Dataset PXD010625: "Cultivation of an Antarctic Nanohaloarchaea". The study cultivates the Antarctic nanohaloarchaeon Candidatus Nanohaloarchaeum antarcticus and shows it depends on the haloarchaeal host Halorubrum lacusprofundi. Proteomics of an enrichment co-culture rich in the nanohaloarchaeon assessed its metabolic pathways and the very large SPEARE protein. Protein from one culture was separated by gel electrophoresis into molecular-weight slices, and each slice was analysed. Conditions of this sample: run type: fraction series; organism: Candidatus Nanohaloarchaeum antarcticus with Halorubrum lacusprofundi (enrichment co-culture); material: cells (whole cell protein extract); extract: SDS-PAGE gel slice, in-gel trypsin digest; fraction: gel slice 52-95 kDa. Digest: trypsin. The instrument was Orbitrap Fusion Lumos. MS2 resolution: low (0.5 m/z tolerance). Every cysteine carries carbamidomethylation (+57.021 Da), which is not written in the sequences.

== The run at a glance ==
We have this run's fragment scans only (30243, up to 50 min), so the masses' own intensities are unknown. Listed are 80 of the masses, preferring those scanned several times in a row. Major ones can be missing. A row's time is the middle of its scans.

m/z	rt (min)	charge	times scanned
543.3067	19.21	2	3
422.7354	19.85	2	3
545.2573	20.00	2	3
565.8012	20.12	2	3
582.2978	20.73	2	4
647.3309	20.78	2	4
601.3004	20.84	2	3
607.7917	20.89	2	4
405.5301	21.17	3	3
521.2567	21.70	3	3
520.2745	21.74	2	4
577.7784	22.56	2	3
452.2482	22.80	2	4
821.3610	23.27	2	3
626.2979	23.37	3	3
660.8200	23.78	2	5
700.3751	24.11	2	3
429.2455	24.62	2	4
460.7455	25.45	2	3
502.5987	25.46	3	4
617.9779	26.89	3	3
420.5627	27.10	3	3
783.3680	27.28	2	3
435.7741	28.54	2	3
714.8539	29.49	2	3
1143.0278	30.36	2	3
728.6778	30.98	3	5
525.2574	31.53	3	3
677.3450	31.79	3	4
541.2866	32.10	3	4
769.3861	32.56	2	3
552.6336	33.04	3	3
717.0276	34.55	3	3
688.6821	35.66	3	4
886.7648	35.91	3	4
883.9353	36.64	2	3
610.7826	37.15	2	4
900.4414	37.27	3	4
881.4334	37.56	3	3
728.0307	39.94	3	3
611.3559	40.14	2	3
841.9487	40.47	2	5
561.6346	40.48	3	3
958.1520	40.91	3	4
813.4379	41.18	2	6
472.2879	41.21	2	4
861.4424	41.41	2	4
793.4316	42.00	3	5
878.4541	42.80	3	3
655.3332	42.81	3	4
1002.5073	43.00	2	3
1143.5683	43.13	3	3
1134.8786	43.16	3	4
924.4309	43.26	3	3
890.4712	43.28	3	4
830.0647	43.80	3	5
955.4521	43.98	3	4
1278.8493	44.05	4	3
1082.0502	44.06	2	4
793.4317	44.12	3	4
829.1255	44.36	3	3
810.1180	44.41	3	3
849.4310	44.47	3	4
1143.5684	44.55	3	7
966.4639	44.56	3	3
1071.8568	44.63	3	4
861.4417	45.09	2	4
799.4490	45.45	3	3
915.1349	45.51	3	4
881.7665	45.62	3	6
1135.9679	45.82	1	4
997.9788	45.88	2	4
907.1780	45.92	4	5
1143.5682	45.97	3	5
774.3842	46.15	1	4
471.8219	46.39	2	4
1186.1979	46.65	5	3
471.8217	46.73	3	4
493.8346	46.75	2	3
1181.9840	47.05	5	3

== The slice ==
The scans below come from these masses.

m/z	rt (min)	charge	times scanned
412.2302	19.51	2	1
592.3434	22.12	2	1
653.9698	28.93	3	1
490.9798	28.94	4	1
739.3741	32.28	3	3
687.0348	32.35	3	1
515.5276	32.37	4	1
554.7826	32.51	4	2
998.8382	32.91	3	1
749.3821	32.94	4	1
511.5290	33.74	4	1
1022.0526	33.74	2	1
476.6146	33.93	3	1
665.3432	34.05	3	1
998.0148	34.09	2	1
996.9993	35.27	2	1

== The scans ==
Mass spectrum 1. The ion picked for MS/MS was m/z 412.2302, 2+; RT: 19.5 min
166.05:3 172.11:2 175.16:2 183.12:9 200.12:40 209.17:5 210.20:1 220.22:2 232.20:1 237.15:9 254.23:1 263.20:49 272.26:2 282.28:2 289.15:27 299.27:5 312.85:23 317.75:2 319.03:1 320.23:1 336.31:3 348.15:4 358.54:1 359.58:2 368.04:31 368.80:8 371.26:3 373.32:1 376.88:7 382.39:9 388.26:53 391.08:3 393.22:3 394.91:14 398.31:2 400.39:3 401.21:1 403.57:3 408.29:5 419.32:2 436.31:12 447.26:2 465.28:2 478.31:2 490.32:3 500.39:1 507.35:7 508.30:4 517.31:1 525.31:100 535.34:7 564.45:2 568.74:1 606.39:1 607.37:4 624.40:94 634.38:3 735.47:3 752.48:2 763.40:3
Fragment assignments: 175.16 = y1; 183.12 = b2-NH3; 200.12 = b2; 232.20 = y2; 263.20 = y5++; 272.26 = y3-NH3; 282.28 = b3-NH3; 289.15 = y3; 299.27 = b3; 312.85 = y6++; 371.26 = y4-NH3; 376.88 = y7++; 388.26 = y4; 408.29 = a4; 436.31 = b4; 525.31 = y5; 535.34 = b5; 607.37 = y6-NH3; 624.40 = y6; 735.47 = y7-NH3; 752.48 = y7
Suggested sequence: AQVHVGGR
Match confidence: 99%

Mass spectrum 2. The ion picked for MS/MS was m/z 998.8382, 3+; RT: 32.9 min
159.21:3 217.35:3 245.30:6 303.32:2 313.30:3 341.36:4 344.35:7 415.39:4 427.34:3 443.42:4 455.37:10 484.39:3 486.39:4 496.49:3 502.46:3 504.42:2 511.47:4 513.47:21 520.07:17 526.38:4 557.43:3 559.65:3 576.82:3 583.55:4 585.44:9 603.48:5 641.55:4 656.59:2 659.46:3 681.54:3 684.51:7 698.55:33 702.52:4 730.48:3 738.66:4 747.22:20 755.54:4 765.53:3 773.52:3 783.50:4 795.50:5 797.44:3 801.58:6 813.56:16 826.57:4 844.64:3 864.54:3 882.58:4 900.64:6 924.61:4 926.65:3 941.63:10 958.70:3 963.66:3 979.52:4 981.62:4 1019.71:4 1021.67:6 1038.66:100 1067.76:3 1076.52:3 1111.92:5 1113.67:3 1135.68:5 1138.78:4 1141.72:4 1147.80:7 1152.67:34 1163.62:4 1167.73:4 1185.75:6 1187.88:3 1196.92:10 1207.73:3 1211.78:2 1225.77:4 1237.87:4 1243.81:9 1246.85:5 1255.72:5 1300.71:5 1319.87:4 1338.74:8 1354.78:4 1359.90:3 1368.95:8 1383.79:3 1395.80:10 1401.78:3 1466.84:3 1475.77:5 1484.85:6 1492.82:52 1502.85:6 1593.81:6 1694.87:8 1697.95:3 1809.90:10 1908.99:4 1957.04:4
Fragment assignments: 303.32 = y2; 486.39 = b5-H2O; 504.42 = b5; 513.47 = y4; 520.07 = y9++; 585.44 = b6-H2O; 603.48 = b6; 641.55 = y5; 684.51 = b7-H2O; 698.55 = y6; 702.52 = b7; 747.22 = y13++; 755.54 = b8-H2O; 773.52 = b8; 795.50 = y7-H2O; 797.44 = y14++; 813.56 = y7; 826.57 = b9-H2O; 844.64 = b9; 941.63 = y8; 958.70 = b10; 1038.66 = y9; 1135.68 = y10-NH3; 1152.67 = y10; 1167.73 = b12-H2O; 1185.75 = b12; 1196.92 = y22++; 1300.71 = b13; 1319.87 = y24++; 1338.74 = y11; 1383.79 = b14-H2O; 1395.80 = y12; 1401.78 = b14; 1475.77 = y13-NH3; 1484.85 = b15-H2O; 1492.82 = y13; 1502.85 = b15; 1593.81 = y14; 1694.87 = y15; 1809.90 = y16; 1908.99 = y17; 1957.04 = b19
Suggested sequence: TGTPFVVAANKVDTTPGWNPQDGQPIQR
Match confidence: 99%

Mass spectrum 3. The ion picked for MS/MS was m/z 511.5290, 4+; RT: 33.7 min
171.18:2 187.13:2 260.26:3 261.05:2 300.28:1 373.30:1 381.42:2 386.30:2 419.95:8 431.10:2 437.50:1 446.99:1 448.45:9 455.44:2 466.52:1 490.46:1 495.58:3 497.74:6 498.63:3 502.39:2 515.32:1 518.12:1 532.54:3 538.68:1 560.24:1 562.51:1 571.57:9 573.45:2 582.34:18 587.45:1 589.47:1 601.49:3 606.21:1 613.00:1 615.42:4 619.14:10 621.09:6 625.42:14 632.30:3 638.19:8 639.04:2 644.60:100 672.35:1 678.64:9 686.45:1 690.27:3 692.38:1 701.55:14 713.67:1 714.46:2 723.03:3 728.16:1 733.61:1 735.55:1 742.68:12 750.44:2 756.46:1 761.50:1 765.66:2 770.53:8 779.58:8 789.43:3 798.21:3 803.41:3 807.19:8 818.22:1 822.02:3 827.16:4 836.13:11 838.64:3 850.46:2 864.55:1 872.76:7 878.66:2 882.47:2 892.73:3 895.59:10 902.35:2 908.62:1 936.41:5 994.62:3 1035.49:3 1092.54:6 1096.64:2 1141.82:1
Fragment assignments: 171.18 = b2; 260.26 = y2; 419.95 = y8++; 431.10 = b4; 448.45 = y9++ or b12+++; 571.57 = y11++; 582.34 = y16+++; 619.14 = y17-H2O+++; 621.09 = y12++; 625.42 = y17+++; 644.60 = y6; 678.64 = y13++; 701.55 = y7; 742.68 = y14++; 779.58 = b15++; 803.41 = b7; 807.19 = y15++; 836.13 = b16++; 838.64 = y8; 872.76 = y16++; 892.73 = b17++; 895.59 = y9; 902.35 = b8; 994.62 = y10
Suggested sequence: LGEMEKDVFVGHGASLLLK
Match confidence: 99%

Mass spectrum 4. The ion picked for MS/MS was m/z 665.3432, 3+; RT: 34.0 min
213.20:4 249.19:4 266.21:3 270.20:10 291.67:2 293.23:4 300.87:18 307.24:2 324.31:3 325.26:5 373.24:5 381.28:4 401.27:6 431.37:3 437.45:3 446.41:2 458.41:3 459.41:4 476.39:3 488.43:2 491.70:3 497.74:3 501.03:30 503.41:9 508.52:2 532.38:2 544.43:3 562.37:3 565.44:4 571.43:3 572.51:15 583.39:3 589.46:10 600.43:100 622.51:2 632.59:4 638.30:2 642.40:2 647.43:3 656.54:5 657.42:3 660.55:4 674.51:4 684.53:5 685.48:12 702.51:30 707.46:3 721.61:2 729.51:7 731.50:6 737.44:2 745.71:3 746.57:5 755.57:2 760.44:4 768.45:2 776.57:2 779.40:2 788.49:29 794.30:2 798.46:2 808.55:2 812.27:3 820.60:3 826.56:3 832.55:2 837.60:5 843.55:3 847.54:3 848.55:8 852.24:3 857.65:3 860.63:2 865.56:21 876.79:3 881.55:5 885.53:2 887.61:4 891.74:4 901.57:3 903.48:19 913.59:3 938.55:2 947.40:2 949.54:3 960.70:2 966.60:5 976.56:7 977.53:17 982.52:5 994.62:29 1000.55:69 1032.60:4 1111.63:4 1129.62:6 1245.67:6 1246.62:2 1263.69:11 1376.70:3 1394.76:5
Fragment assignments: 249.19 = b2-NH3; 266.21 = b2; 300.87 = y6++; 446.41 = y4; 476.39 = b4; 501.03 = y10++; 503.41 = y5; 565.44 = y11++; 571.43 = b5-H2O; 572.51 = b5-NH3; 583.39 = y6-NH3; 589.46 = b5; 600.43 = y6; 684.53 = b6-H2O; 685.48 = b6-NH3; 702.51 = b6; 731.50 = y7; 788.49 = y8; 847.54 = b7-H2O; 848.55 = b7-NH3; 865.56 = b7; 903.48 = y9; 976.56 = b8-H2O; 977.53 = b8-NH3; 994.62 = b8; 1000.55 = y10; 1129.62 = y11; 1245.67 = b11-H2O; 1246.62 = b11-H2O M+1; 1263.69 = b11; 1376.70 = b12-H2O; 1394.76 = b12
Suggested sequence: QHPILLYEPDGMPGTLGR
Match confidence: 99%

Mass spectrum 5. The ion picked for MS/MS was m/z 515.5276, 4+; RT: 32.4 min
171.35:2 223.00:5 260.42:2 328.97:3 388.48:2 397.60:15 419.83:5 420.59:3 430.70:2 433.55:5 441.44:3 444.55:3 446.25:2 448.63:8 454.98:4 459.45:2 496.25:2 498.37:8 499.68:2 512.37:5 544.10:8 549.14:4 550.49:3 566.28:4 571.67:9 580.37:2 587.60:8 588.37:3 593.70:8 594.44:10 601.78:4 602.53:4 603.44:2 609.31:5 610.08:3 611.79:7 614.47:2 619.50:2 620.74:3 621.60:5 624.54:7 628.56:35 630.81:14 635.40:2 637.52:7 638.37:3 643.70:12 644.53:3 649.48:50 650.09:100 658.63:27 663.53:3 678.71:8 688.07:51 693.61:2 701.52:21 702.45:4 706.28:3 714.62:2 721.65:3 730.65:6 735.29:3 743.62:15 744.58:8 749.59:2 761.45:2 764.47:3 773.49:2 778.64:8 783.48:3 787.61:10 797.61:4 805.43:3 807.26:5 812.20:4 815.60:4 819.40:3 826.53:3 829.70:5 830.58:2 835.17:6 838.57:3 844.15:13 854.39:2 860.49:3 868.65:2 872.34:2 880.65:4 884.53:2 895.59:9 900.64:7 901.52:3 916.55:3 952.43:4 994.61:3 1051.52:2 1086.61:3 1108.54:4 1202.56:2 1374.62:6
Against scan 3, this peptide measures about 15.99 Da heavier. The peaks in common include scan 3's y7, y8, y9, y10, y11++ and y13++. Moved by the same mass, divided by the ion's charge: that scan's b7 to 819.40, b15++ to 787.61, b16++ to 844.15, y16++ to 880.65, y17+++ to 630.81.
Fragment assignments: 571.67 = y11++; 630.81 = y17+++; 643.70 = y18-H2O+++ or y18-NH3+++; 649.48 = y18+++; 678.71 = y13++; 701.52 = y7; 702.45 = y7 M+1; 743.62 = b14++; 787.61 = b15++; 819.40 = b7; 838.57 = y8; 844.15 = b16++; 880.65 = y16++; 895.59 = y9; 994.61 = y10
Suggested sequence: LGEM[Oxidation]EKDVFVGHGASLLLK
Match confidence: 99%

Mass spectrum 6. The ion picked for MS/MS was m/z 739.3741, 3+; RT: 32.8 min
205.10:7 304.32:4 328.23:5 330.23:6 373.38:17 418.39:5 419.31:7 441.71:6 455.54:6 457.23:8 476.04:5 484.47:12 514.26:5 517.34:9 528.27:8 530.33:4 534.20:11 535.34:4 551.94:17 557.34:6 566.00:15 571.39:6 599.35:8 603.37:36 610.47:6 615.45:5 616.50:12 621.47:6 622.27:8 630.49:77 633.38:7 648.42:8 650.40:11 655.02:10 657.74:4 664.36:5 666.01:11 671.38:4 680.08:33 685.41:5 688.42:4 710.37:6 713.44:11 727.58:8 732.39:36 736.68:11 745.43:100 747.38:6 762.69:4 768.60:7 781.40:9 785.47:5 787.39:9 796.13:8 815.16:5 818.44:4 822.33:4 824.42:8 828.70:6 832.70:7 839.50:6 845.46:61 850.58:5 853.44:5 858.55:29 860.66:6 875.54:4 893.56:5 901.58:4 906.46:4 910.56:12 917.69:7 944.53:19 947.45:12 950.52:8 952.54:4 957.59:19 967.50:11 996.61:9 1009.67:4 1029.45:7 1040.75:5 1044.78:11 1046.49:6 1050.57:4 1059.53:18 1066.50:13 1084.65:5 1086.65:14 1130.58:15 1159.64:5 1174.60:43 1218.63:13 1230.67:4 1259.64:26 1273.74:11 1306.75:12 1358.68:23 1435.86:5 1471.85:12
Fragment assignments: 373.38 = y7++; 418.39 = y4; 484.47 = b9++; 517.34 = y5; 566.00 = b10++; 616.50 = y11-H2O++; 630.49 = b11++; 633.38 = b6-NH3; 648.42 = y6; 650.40 = b6; 680.08 = b12++; 736.68 = b13++; 745.43 = y7; 781.40 = b7; 850.58 = b15++; 858.55 = y8; 893.56 = b8-NH3; 910.56 = b8; 950.52 = b9-NH3; 952.54 = y17++; 957.59 = y9; 967.50 = b9; 1044.78 = y19++; 1086.65 = y10; 1130.58 = b10; 1259.64 = b11; 1306.75 = y12; 1358.68 = b12; 1435.86 = y13; 1471.85 = b13
Suggested sequence: KALEAHMEGYEVLPMVEAAK
Match confidence: 99%

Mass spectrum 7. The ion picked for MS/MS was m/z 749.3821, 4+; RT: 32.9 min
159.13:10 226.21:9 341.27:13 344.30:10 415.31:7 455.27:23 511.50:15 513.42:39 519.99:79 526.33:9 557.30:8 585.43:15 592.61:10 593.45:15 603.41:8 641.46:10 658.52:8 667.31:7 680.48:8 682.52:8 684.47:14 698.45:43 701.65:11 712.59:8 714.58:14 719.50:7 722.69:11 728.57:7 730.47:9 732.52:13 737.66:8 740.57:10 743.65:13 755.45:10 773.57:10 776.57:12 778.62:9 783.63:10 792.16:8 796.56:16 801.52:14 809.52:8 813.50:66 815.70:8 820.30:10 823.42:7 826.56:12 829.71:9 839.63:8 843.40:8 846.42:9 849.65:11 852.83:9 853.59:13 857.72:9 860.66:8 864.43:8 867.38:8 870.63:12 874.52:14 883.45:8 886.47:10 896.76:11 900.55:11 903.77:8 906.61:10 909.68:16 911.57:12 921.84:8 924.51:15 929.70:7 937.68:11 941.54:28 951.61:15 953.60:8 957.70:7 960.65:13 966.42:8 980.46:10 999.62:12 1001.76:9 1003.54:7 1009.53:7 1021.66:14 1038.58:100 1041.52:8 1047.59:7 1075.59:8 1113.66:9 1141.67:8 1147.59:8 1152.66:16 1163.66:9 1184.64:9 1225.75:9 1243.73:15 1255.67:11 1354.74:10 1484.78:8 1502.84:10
The same neutral mass as scan 2, at another charge and at about the same time. Shared peaks include scan 2's y4, y5, y6, y7, y8, y9, y9++ and y10.
Fragment assignments: 513.42 = y4; 519.99 = y9++; 593.45 = b12++; 603.41 = b6; 641.46 = y5; 680.48 = y6-H2O; 684.47 = b7-H2O; 698.45 = y6; 701.65 = b14++; 755.45 = b8-H2O; 773.57 = b8; 813.50 = y7; 826.56 = b9-H2O; 924.51 = y8-NH3; 941.54 = y8; 1038.58 = y9; 1152.66 = y10; 1502.84 = b15
Suggested sequence: TGTPFVVAANKVDTTPGWNPQDGQPIQR
Match confidence: 99%

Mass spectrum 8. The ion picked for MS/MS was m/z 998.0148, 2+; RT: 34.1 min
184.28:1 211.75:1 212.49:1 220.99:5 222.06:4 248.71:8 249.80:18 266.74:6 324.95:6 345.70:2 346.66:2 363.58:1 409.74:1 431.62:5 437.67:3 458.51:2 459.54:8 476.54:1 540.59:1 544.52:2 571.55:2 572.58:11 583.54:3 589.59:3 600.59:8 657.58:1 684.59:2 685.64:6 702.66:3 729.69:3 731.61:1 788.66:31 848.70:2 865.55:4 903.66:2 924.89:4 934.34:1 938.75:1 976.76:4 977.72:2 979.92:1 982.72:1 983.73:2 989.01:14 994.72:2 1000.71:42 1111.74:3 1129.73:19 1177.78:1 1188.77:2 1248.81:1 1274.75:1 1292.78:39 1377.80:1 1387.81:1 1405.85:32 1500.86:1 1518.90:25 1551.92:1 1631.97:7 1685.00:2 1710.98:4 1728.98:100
Fragment assignments: 459.54 = b4-NH3; 572.58 = b5-NH3; 583.54 = y6-NH3; 589.59 = b5; 600.59 = y6; 684.59 = b6-H2O; 685.64 = b6-NH3; 702.66 = b6; 788.66 = y8; 848.70 = b7-NH3; 924.89 = y17-H2O++; 976.76 = b8-H2O; 994.72 = b8; 1000.71 = y10; 1111.74 = y11-H2O; 1129.73 = y11; 1188.77 = b10-H2O; 1274.75 = y12-H2O; 1292.78 = y12; 1405.85 = y13; 1518.90 = y14; 1710.98 = y16-H2O; 1728.98 = y16
Suggested sequence: QHPILLYEPDGMPGTLGR picked at isotope +1
Match confidence: 99%

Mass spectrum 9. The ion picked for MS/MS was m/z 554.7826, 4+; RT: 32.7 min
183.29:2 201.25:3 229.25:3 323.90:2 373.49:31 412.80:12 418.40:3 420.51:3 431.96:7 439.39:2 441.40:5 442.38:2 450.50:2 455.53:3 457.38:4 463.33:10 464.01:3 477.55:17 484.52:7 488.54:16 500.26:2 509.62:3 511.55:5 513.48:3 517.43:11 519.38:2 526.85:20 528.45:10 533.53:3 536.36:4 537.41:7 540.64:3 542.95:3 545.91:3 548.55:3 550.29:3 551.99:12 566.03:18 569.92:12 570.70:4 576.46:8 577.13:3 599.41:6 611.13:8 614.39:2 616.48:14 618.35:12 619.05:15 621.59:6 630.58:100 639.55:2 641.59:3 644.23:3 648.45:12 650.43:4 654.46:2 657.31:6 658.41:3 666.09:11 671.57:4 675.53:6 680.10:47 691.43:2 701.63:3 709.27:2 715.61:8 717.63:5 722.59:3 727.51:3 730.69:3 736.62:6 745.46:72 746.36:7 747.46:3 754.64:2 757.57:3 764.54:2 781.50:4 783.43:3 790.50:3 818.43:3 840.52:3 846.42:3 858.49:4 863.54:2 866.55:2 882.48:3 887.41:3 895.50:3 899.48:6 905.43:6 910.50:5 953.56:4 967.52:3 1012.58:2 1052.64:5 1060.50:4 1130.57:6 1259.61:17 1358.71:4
Same neutral mass as scan 6, in a different charge state and at about the same time. Shared peaks include scan 6's b12, b12++, y4, y5, y6, y7, y7++ and y8.
Fragment assignments: 373.49 = y7++; 418.40 = y4; 513.48 = b5; 517.43 = y5; 566.03 = b10++; 616.48 = y11-H2O++; 630.58 = b11++; 648.45 = y6; 650.43 = b6; 680.10 = b12++; 745.46 = y7; 746.36 = y7 M+1; 781.50 = b7; 840.52 = y8-H2O; 858.49 = y8; 910.50 = b8; 967.52 = b9; 1130.57 = b10; 1259.61 = b11; 1358.71 = b12
Suggested sequence: KALEAHMEGYEVLPMVEAAK
Match confidence: 99%

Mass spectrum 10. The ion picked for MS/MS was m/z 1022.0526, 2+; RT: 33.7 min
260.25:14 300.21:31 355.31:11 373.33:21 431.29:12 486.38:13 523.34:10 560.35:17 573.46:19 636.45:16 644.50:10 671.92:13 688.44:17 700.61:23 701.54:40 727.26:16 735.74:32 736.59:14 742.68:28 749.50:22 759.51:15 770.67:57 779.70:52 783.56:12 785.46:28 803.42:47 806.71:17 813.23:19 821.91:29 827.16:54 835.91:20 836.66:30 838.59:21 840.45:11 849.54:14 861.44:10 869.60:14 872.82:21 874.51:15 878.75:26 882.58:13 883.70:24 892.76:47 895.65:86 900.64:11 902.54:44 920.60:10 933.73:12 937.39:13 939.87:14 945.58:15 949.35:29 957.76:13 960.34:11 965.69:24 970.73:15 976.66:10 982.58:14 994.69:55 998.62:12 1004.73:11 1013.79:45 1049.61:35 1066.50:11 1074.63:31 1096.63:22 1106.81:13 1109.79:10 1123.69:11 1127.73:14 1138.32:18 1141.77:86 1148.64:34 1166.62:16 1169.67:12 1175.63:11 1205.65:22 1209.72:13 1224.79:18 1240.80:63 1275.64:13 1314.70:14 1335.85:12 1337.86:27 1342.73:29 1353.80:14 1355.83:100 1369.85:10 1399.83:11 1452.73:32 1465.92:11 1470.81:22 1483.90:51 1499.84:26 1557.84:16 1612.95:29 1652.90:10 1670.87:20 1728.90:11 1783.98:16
The same neutral mass as scan 3, at another charge and at about the same time. Shared peaks include that scan's y2, y6, y7, y8, y9, y10, y14++ and y16++.
Fragment assignments: 260.25 = y2; 300.21 = b3; 355.31 = y3-H2O; 373.33 = y3; 431.29 = b4; 486.38 = y4; 560.35 = b5; 573.46 = y5; 644.50 = y6; 688.44 = b6; 700.61 = b13++; 701.54 = y7; 742.68 = y14++; 779.70 = b15++; 785.46 = b7-H2O; 803.42 = b7; 838.59 = y8; 872.82 = y16++; 874.51 = a8; 892.76 = b17++; 895.65 = y9; 902.54 = b8; 965.69 = y18++; 976.66 = y10-H2O; 994.69 = y10; 1049.61 = b9; 1123.69 = y11-H2O; 1141.77 = y11; 1148.64 = b10; 1205.65 = b11; 1240.80 = y12; 1314.70 = a12; 1337.86 = y13-H2O; 1342.73 = b12; 1355.83 = y13; 1399.83 = b13; 1452.73 = b14-H2O; 1465.92 = y14-H2O; 1470.81 = b14; 1483.90 = y14; 1557.84 = b15; 1612.95 = y15; 1652.90 = b16-H2O; 1670.87 = b16; 1783.98 = b17
Suggested sequence: LGEMEKDVFVGHGASLLLK
Match confidence: 99%

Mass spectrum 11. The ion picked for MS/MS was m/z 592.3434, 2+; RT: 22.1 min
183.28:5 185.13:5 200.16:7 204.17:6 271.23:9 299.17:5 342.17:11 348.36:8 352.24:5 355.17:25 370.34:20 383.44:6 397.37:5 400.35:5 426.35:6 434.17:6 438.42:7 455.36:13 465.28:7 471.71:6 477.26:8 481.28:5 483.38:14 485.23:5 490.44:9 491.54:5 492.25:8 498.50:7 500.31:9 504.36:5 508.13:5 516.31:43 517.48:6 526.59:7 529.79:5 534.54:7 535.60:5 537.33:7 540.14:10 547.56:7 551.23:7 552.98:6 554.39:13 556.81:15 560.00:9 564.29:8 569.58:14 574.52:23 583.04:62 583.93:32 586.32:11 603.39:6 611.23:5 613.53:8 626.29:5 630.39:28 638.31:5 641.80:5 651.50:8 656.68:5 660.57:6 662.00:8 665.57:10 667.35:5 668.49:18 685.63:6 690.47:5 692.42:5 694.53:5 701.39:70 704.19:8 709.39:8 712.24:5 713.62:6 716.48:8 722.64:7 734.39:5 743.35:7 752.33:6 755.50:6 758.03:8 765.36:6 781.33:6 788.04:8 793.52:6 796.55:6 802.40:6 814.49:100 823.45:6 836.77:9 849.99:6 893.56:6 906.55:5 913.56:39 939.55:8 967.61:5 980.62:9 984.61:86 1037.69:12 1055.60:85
Fragment assignments: 200.16 = b2; 204.17 = y2; 271.23 = b3; 348.36 = y4; 352.24 = b4-H2O; 370.34 = b4; 455.36 = a5; 465.28 = b5-H2O; 483.38 = b5; 516.31 = y6; 517.48 = y6 M+1; 537.33 = b6-NH3; 554.39 = b6; 583.04 = precursor-H2O++; 630.39 = y7; 651.50 = b7-NH3; 668.49 = b7; 701.39 = y8; 796.55 = y9-H2O; 814.49 = y9; 893.56 = b10; 913.56 = y10; 967.61 = y11-NH3; 980.62 = b11; 984.61 = y11; 1037.69 = b12; 1055.60 = y12
Suggested sequence: KAAVLANPAGSGK
Match confidence: 99%

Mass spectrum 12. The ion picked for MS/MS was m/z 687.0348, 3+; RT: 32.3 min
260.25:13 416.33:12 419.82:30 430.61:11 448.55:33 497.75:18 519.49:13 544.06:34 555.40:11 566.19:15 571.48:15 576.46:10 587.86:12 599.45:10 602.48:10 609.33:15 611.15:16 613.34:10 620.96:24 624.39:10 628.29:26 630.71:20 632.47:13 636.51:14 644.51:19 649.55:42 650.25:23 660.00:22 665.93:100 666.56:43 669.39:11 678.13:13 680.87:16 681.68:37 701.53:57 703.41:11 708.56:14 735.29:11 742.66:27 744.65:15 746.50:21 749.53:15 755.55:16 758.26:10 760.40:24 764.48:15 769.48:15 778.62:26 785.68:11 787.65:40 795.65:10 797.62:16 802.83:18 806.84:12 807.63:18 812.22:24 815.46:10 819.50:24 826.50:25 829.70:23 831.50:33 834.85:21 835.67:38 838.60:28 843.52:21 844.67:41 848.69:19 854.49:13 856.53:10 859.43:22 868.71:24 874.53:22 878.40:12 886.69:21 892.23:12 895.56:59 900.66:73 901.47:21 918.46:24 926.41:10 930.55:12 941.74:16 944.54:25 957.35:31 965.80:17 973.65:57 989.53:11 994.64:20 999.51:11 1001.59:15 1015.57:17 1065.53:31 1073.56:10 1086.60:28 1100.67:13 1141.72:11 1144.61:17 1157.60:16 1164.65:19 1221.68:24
Same neutral mass as scan 5, in a different charge state and at about the same time. Recurring here: scan 5's b7, b15++, y7, y8, y9, y10, y11++ and y18+++.
Fragment assignments: 260.25 = y2; 419.82 = y8++; 448.55 = y9++; 571.48 = y11++; 620.96 = y12++; 644.51 = y6; 649.55 = y18+++; 701.53 = y7; 708.56 = b13++; 742.66 = y14++; 787.65 = b15++; 819.50 = b7; 838.60 = y8; 895.56 = y9; 900.66 = b17++; 918.46 = b8; 957.35 = b18++; 973.65 = y18++; 994.64 = y10; 1065.53 = b9; 1141.72 = y11; 1164.65 = b10; 1221.68 = b11
Suggested sequence: LGEM[Oxidation]EKDVFVGHGASLLLK
Match confidence: 99%

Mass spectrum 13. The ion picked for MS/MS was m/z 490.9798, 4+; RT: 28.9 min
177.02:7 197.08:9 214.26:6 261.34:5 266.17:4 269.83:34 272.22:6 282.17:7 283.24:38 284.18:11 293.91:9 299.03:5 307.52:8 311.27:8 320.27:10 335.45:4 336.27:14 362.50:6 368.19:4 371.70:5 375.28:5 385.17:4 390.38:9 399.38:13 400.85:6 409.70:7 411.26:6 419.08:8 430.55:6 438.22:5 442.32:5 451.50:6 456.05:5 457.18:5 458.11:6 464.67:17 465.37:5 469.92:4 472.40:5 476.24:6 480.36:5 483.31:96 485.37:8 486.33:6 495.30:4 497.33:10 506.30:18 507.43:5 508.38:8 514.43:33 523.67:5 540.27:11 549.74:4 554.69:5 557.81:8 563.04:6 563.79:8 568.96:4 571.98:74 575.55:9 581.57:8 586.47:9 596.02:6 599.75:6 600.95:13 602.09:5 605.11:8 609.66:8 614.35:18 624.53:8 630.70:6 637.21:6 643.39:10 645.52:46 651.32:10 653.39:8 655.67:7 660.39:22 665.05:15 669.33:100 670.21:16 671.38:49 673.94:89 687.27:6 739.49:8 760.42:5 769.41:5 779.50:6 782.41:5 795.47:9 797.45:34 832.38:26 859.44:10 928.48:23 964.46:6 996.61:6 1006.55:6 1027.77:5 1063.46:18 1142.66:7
Fragment assignments: 197.08 = b2-NH3; 214.26 = b2; 266.17 = y2-H2O; 283.24 = a3; 284.18 = y2; 311.27 = b3; 336.27 = b7++; 368.19 = b4; 399.38 = y6++; 409.70 = b8++; 483.31 = b5; 497.33 = y4; 514.43 = y8++; 571.98 = y9++; 614.35 = b6; 643.39 = y5-NH3; 645.52 = y10++; 660.39 = y5; 665.05 = y11-H2O++; 671.38 = b7; 673.94 = y11++; 739.49 = y12++; 797.45 = y6; 928.48 = y7; 1142.66 = y9
Suggested sequence: GRPGDMGFDVMHYNVHK picked at isotope +1
Match confidence: 99%

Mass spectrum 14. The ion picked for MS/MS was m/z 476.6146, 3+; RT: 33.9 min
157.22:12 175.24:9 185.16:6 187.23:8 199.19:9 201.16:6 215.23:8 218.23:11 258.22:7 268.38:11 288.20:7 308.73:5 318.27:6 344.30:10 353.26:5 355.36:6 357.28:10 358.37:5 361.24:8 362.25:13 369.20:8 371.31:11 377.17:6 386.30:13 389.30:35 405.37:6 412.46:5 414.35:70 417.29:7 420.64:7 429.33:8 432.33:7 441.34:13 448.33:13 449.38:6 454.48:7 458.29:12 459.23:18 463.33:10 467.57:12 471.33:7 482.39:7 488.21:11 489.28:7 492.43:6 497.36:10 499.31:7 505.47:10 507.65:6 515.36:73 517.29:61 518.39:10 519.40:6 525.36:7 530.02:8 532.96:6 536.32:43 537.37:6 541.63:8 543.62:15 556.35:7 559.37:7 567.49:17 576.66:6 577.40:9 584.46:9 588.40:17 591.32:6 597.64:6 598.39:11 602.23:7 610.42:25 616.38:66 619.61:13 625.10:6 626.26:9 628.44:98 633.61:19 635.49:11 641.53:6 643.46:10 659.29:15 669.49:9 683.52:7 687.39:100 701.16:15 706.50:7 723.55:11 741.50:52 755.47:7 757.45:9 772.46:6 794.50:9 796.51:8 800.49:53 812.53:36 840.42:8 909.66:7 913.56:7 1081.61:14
Fragment assignments: 201.16 = y2-NH3; 218.23 = y2; 258.22 = y5++; 308.73 = b6++; 344.30 = b7++; 369.20 = b4-NH3; 371.31 = y7++; 386.30 = b4; 414.35 = y4; 497.36 = y5-H2O; 515.36 = y5; 517.29 = b5; 518.39 = b5 M+1; 556.35 = b11++; 588.40 = a6; 598.39 = b6-H2O; 610.42 = y6-H2O; 616.38 = b6; 628.44 = y6; 687.39 = b7; 723.55 = y7-H2O; 741.50 = y7; 800.49 = b8; 812.53 = y8; 913.56 = b9
Suggested sequence: KADAMVALLTPVAK
Match confidence: 99%

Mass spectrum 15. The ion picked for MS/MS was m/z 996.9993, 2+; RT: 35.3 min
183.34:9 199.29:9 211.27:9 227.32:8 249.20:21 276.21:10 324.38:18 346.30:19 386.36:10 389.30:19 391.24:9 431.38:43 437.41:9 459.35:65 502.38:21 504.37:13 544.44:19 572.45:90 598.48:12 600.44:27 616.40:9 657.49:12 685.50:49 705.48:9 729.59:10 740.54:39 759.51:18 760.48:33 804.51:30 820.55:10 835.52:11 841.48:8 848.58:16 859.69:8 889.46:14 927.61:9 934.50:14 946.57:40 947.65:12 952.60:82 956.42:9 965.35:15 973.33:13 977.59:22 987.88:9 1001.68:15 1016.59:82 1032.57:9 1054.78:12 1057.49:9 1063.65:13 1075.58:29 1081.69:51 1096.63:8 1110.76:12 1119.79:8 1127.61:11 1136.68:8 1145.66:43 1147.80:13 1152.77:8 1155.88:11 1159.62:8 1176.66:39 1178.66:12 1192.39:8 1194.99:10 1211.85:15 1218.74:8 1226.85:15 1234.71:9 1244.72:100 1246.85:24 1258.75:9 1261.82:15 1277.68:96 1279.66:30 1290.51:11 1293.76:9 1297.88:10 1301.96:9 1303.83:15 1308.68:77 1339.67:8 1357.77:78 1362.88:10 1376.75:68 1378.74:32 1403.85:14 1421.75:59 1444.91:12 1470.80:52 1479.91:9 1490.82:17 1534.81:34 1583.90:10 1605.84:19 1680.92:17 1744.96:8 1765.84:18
Fragment assignments: 249.20 = b2; 346.30 = b3; 431.38 = a4; 459.35 = b4; 544.44 = a5; 572.45 = b5; 600.44 = y6; 657.49 = a6; 685.50 = b6; 804.51 = y8; 820.55 = a7; 848.58 = b7; 977.59 = b8; 1016.59 = y10; 1127.61 = y11-H2O; 1145.66 = y11; 1218.74 = a11; 1246.85 = b11; 1308.68 = y12; 1376.75 = b12-NH3; 1421.75 = y13; 1490.82 = b13; 1534.81 = y14; 1744.96 = y16
Suggested sequence: [Gln->pyro-Glu]-QHPILLYEPDGM[Oxidation]PGTLGR
Match confidence: 98%

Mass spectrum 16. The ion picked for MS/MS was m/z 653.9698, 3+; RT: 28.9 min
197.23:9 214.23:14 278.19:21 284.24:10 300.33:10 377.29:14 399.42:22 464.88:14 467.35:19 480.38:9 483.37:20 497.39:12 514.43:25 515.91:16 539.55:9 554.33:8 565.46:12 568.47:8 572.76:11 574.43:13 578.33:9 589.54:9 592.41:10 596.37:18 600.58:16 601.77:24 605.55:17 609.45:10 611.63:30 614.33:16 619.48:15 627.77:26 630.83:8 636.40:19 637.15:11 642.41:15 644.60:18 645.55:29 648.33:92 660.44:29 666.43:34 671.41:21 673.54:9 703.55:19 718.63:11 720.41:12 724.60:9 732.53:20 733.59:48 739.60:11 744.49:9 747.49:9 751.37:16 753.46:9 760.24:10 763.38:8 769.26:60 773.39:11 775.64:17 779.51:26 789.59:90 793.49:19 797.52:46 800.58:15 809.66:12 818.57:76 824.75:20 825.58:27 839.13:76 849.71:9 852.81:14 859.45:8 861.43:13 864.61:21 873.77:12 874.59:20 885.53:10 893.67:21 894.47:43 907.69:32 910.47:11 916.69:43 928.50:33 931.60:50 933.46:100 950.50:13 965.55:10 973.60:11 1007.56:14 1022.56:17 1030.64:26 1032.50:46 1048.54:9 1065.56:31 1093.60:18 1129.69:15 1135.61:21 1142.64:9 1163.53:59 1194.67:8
Fragment assignments: 214.23 = b2; 284.24 = y2; 467.35 = b9++; 483.37 = b5; 497.39 = y4; 514.43 = y8++; 596.37 = b6-H2O; 614.33 = b6; 645.55 = y10++; 648.33 = precursor-H2O+++; 660.44 = y5; 671.41 = b7; 732.53 = b13++; 739.60 = y12++; 779.51 = y6-H2O; 789.59 = b14++; 797.52 = y6; 818.57 = b8; 825.58 = y14++; 839.13 = b15++; 907.69 = b16++; 910.47 = y7-H2O; 928.50 = y7; 933.46 = b9; 1032.50 = b10; 1142.64 = y9; 1163.53 = b11
Suggested sequence: GRPGDMGFDVMHYNVHK
Match confidence: 99%

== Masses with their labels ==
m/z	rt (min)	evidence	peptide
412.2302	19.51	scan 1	AQVHVGGR
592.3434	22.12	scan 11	KAAVLANPAGSGK
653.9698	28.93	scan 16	GRPGDMGFDVMHYNVHK
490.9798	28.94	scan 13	GRPGDMGFDVMHYNVHK picked at isotope +1
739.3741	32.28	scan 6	KALEAHMEGYEVLPMVEAAK
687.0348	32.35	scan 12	LGEM[Oxidation]EKDVFVGHGASLLLK
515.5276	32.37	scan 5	LGEM[Oxidation]EKDVFVGHGASLLLK
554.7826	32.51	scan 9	KALEAHMEGYEVLPMVEAAK
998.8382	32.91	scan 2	TGTPFVVAANKVDTTPGWNPQDGQPIQR
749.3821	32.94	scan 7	TGTPFVVAANKVDTTPGWNPQDGQPIQR
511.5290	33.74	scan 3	LGEMEKDVFVGHGASLLLK
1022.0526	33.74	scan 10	LGEMEKDVFVGHGASLLLK
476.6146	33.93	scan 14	KADAMVALLTPVAK
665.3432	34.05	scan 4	QHPILLYEPDGMPGTLGR
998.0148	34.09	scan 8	QHPILLYEPDGMPGTLGR picked at isotope +1
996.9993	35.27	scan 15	[Gln->pyro-Glu]-QHPILLYEPDGM[Oxidation]PGTLGR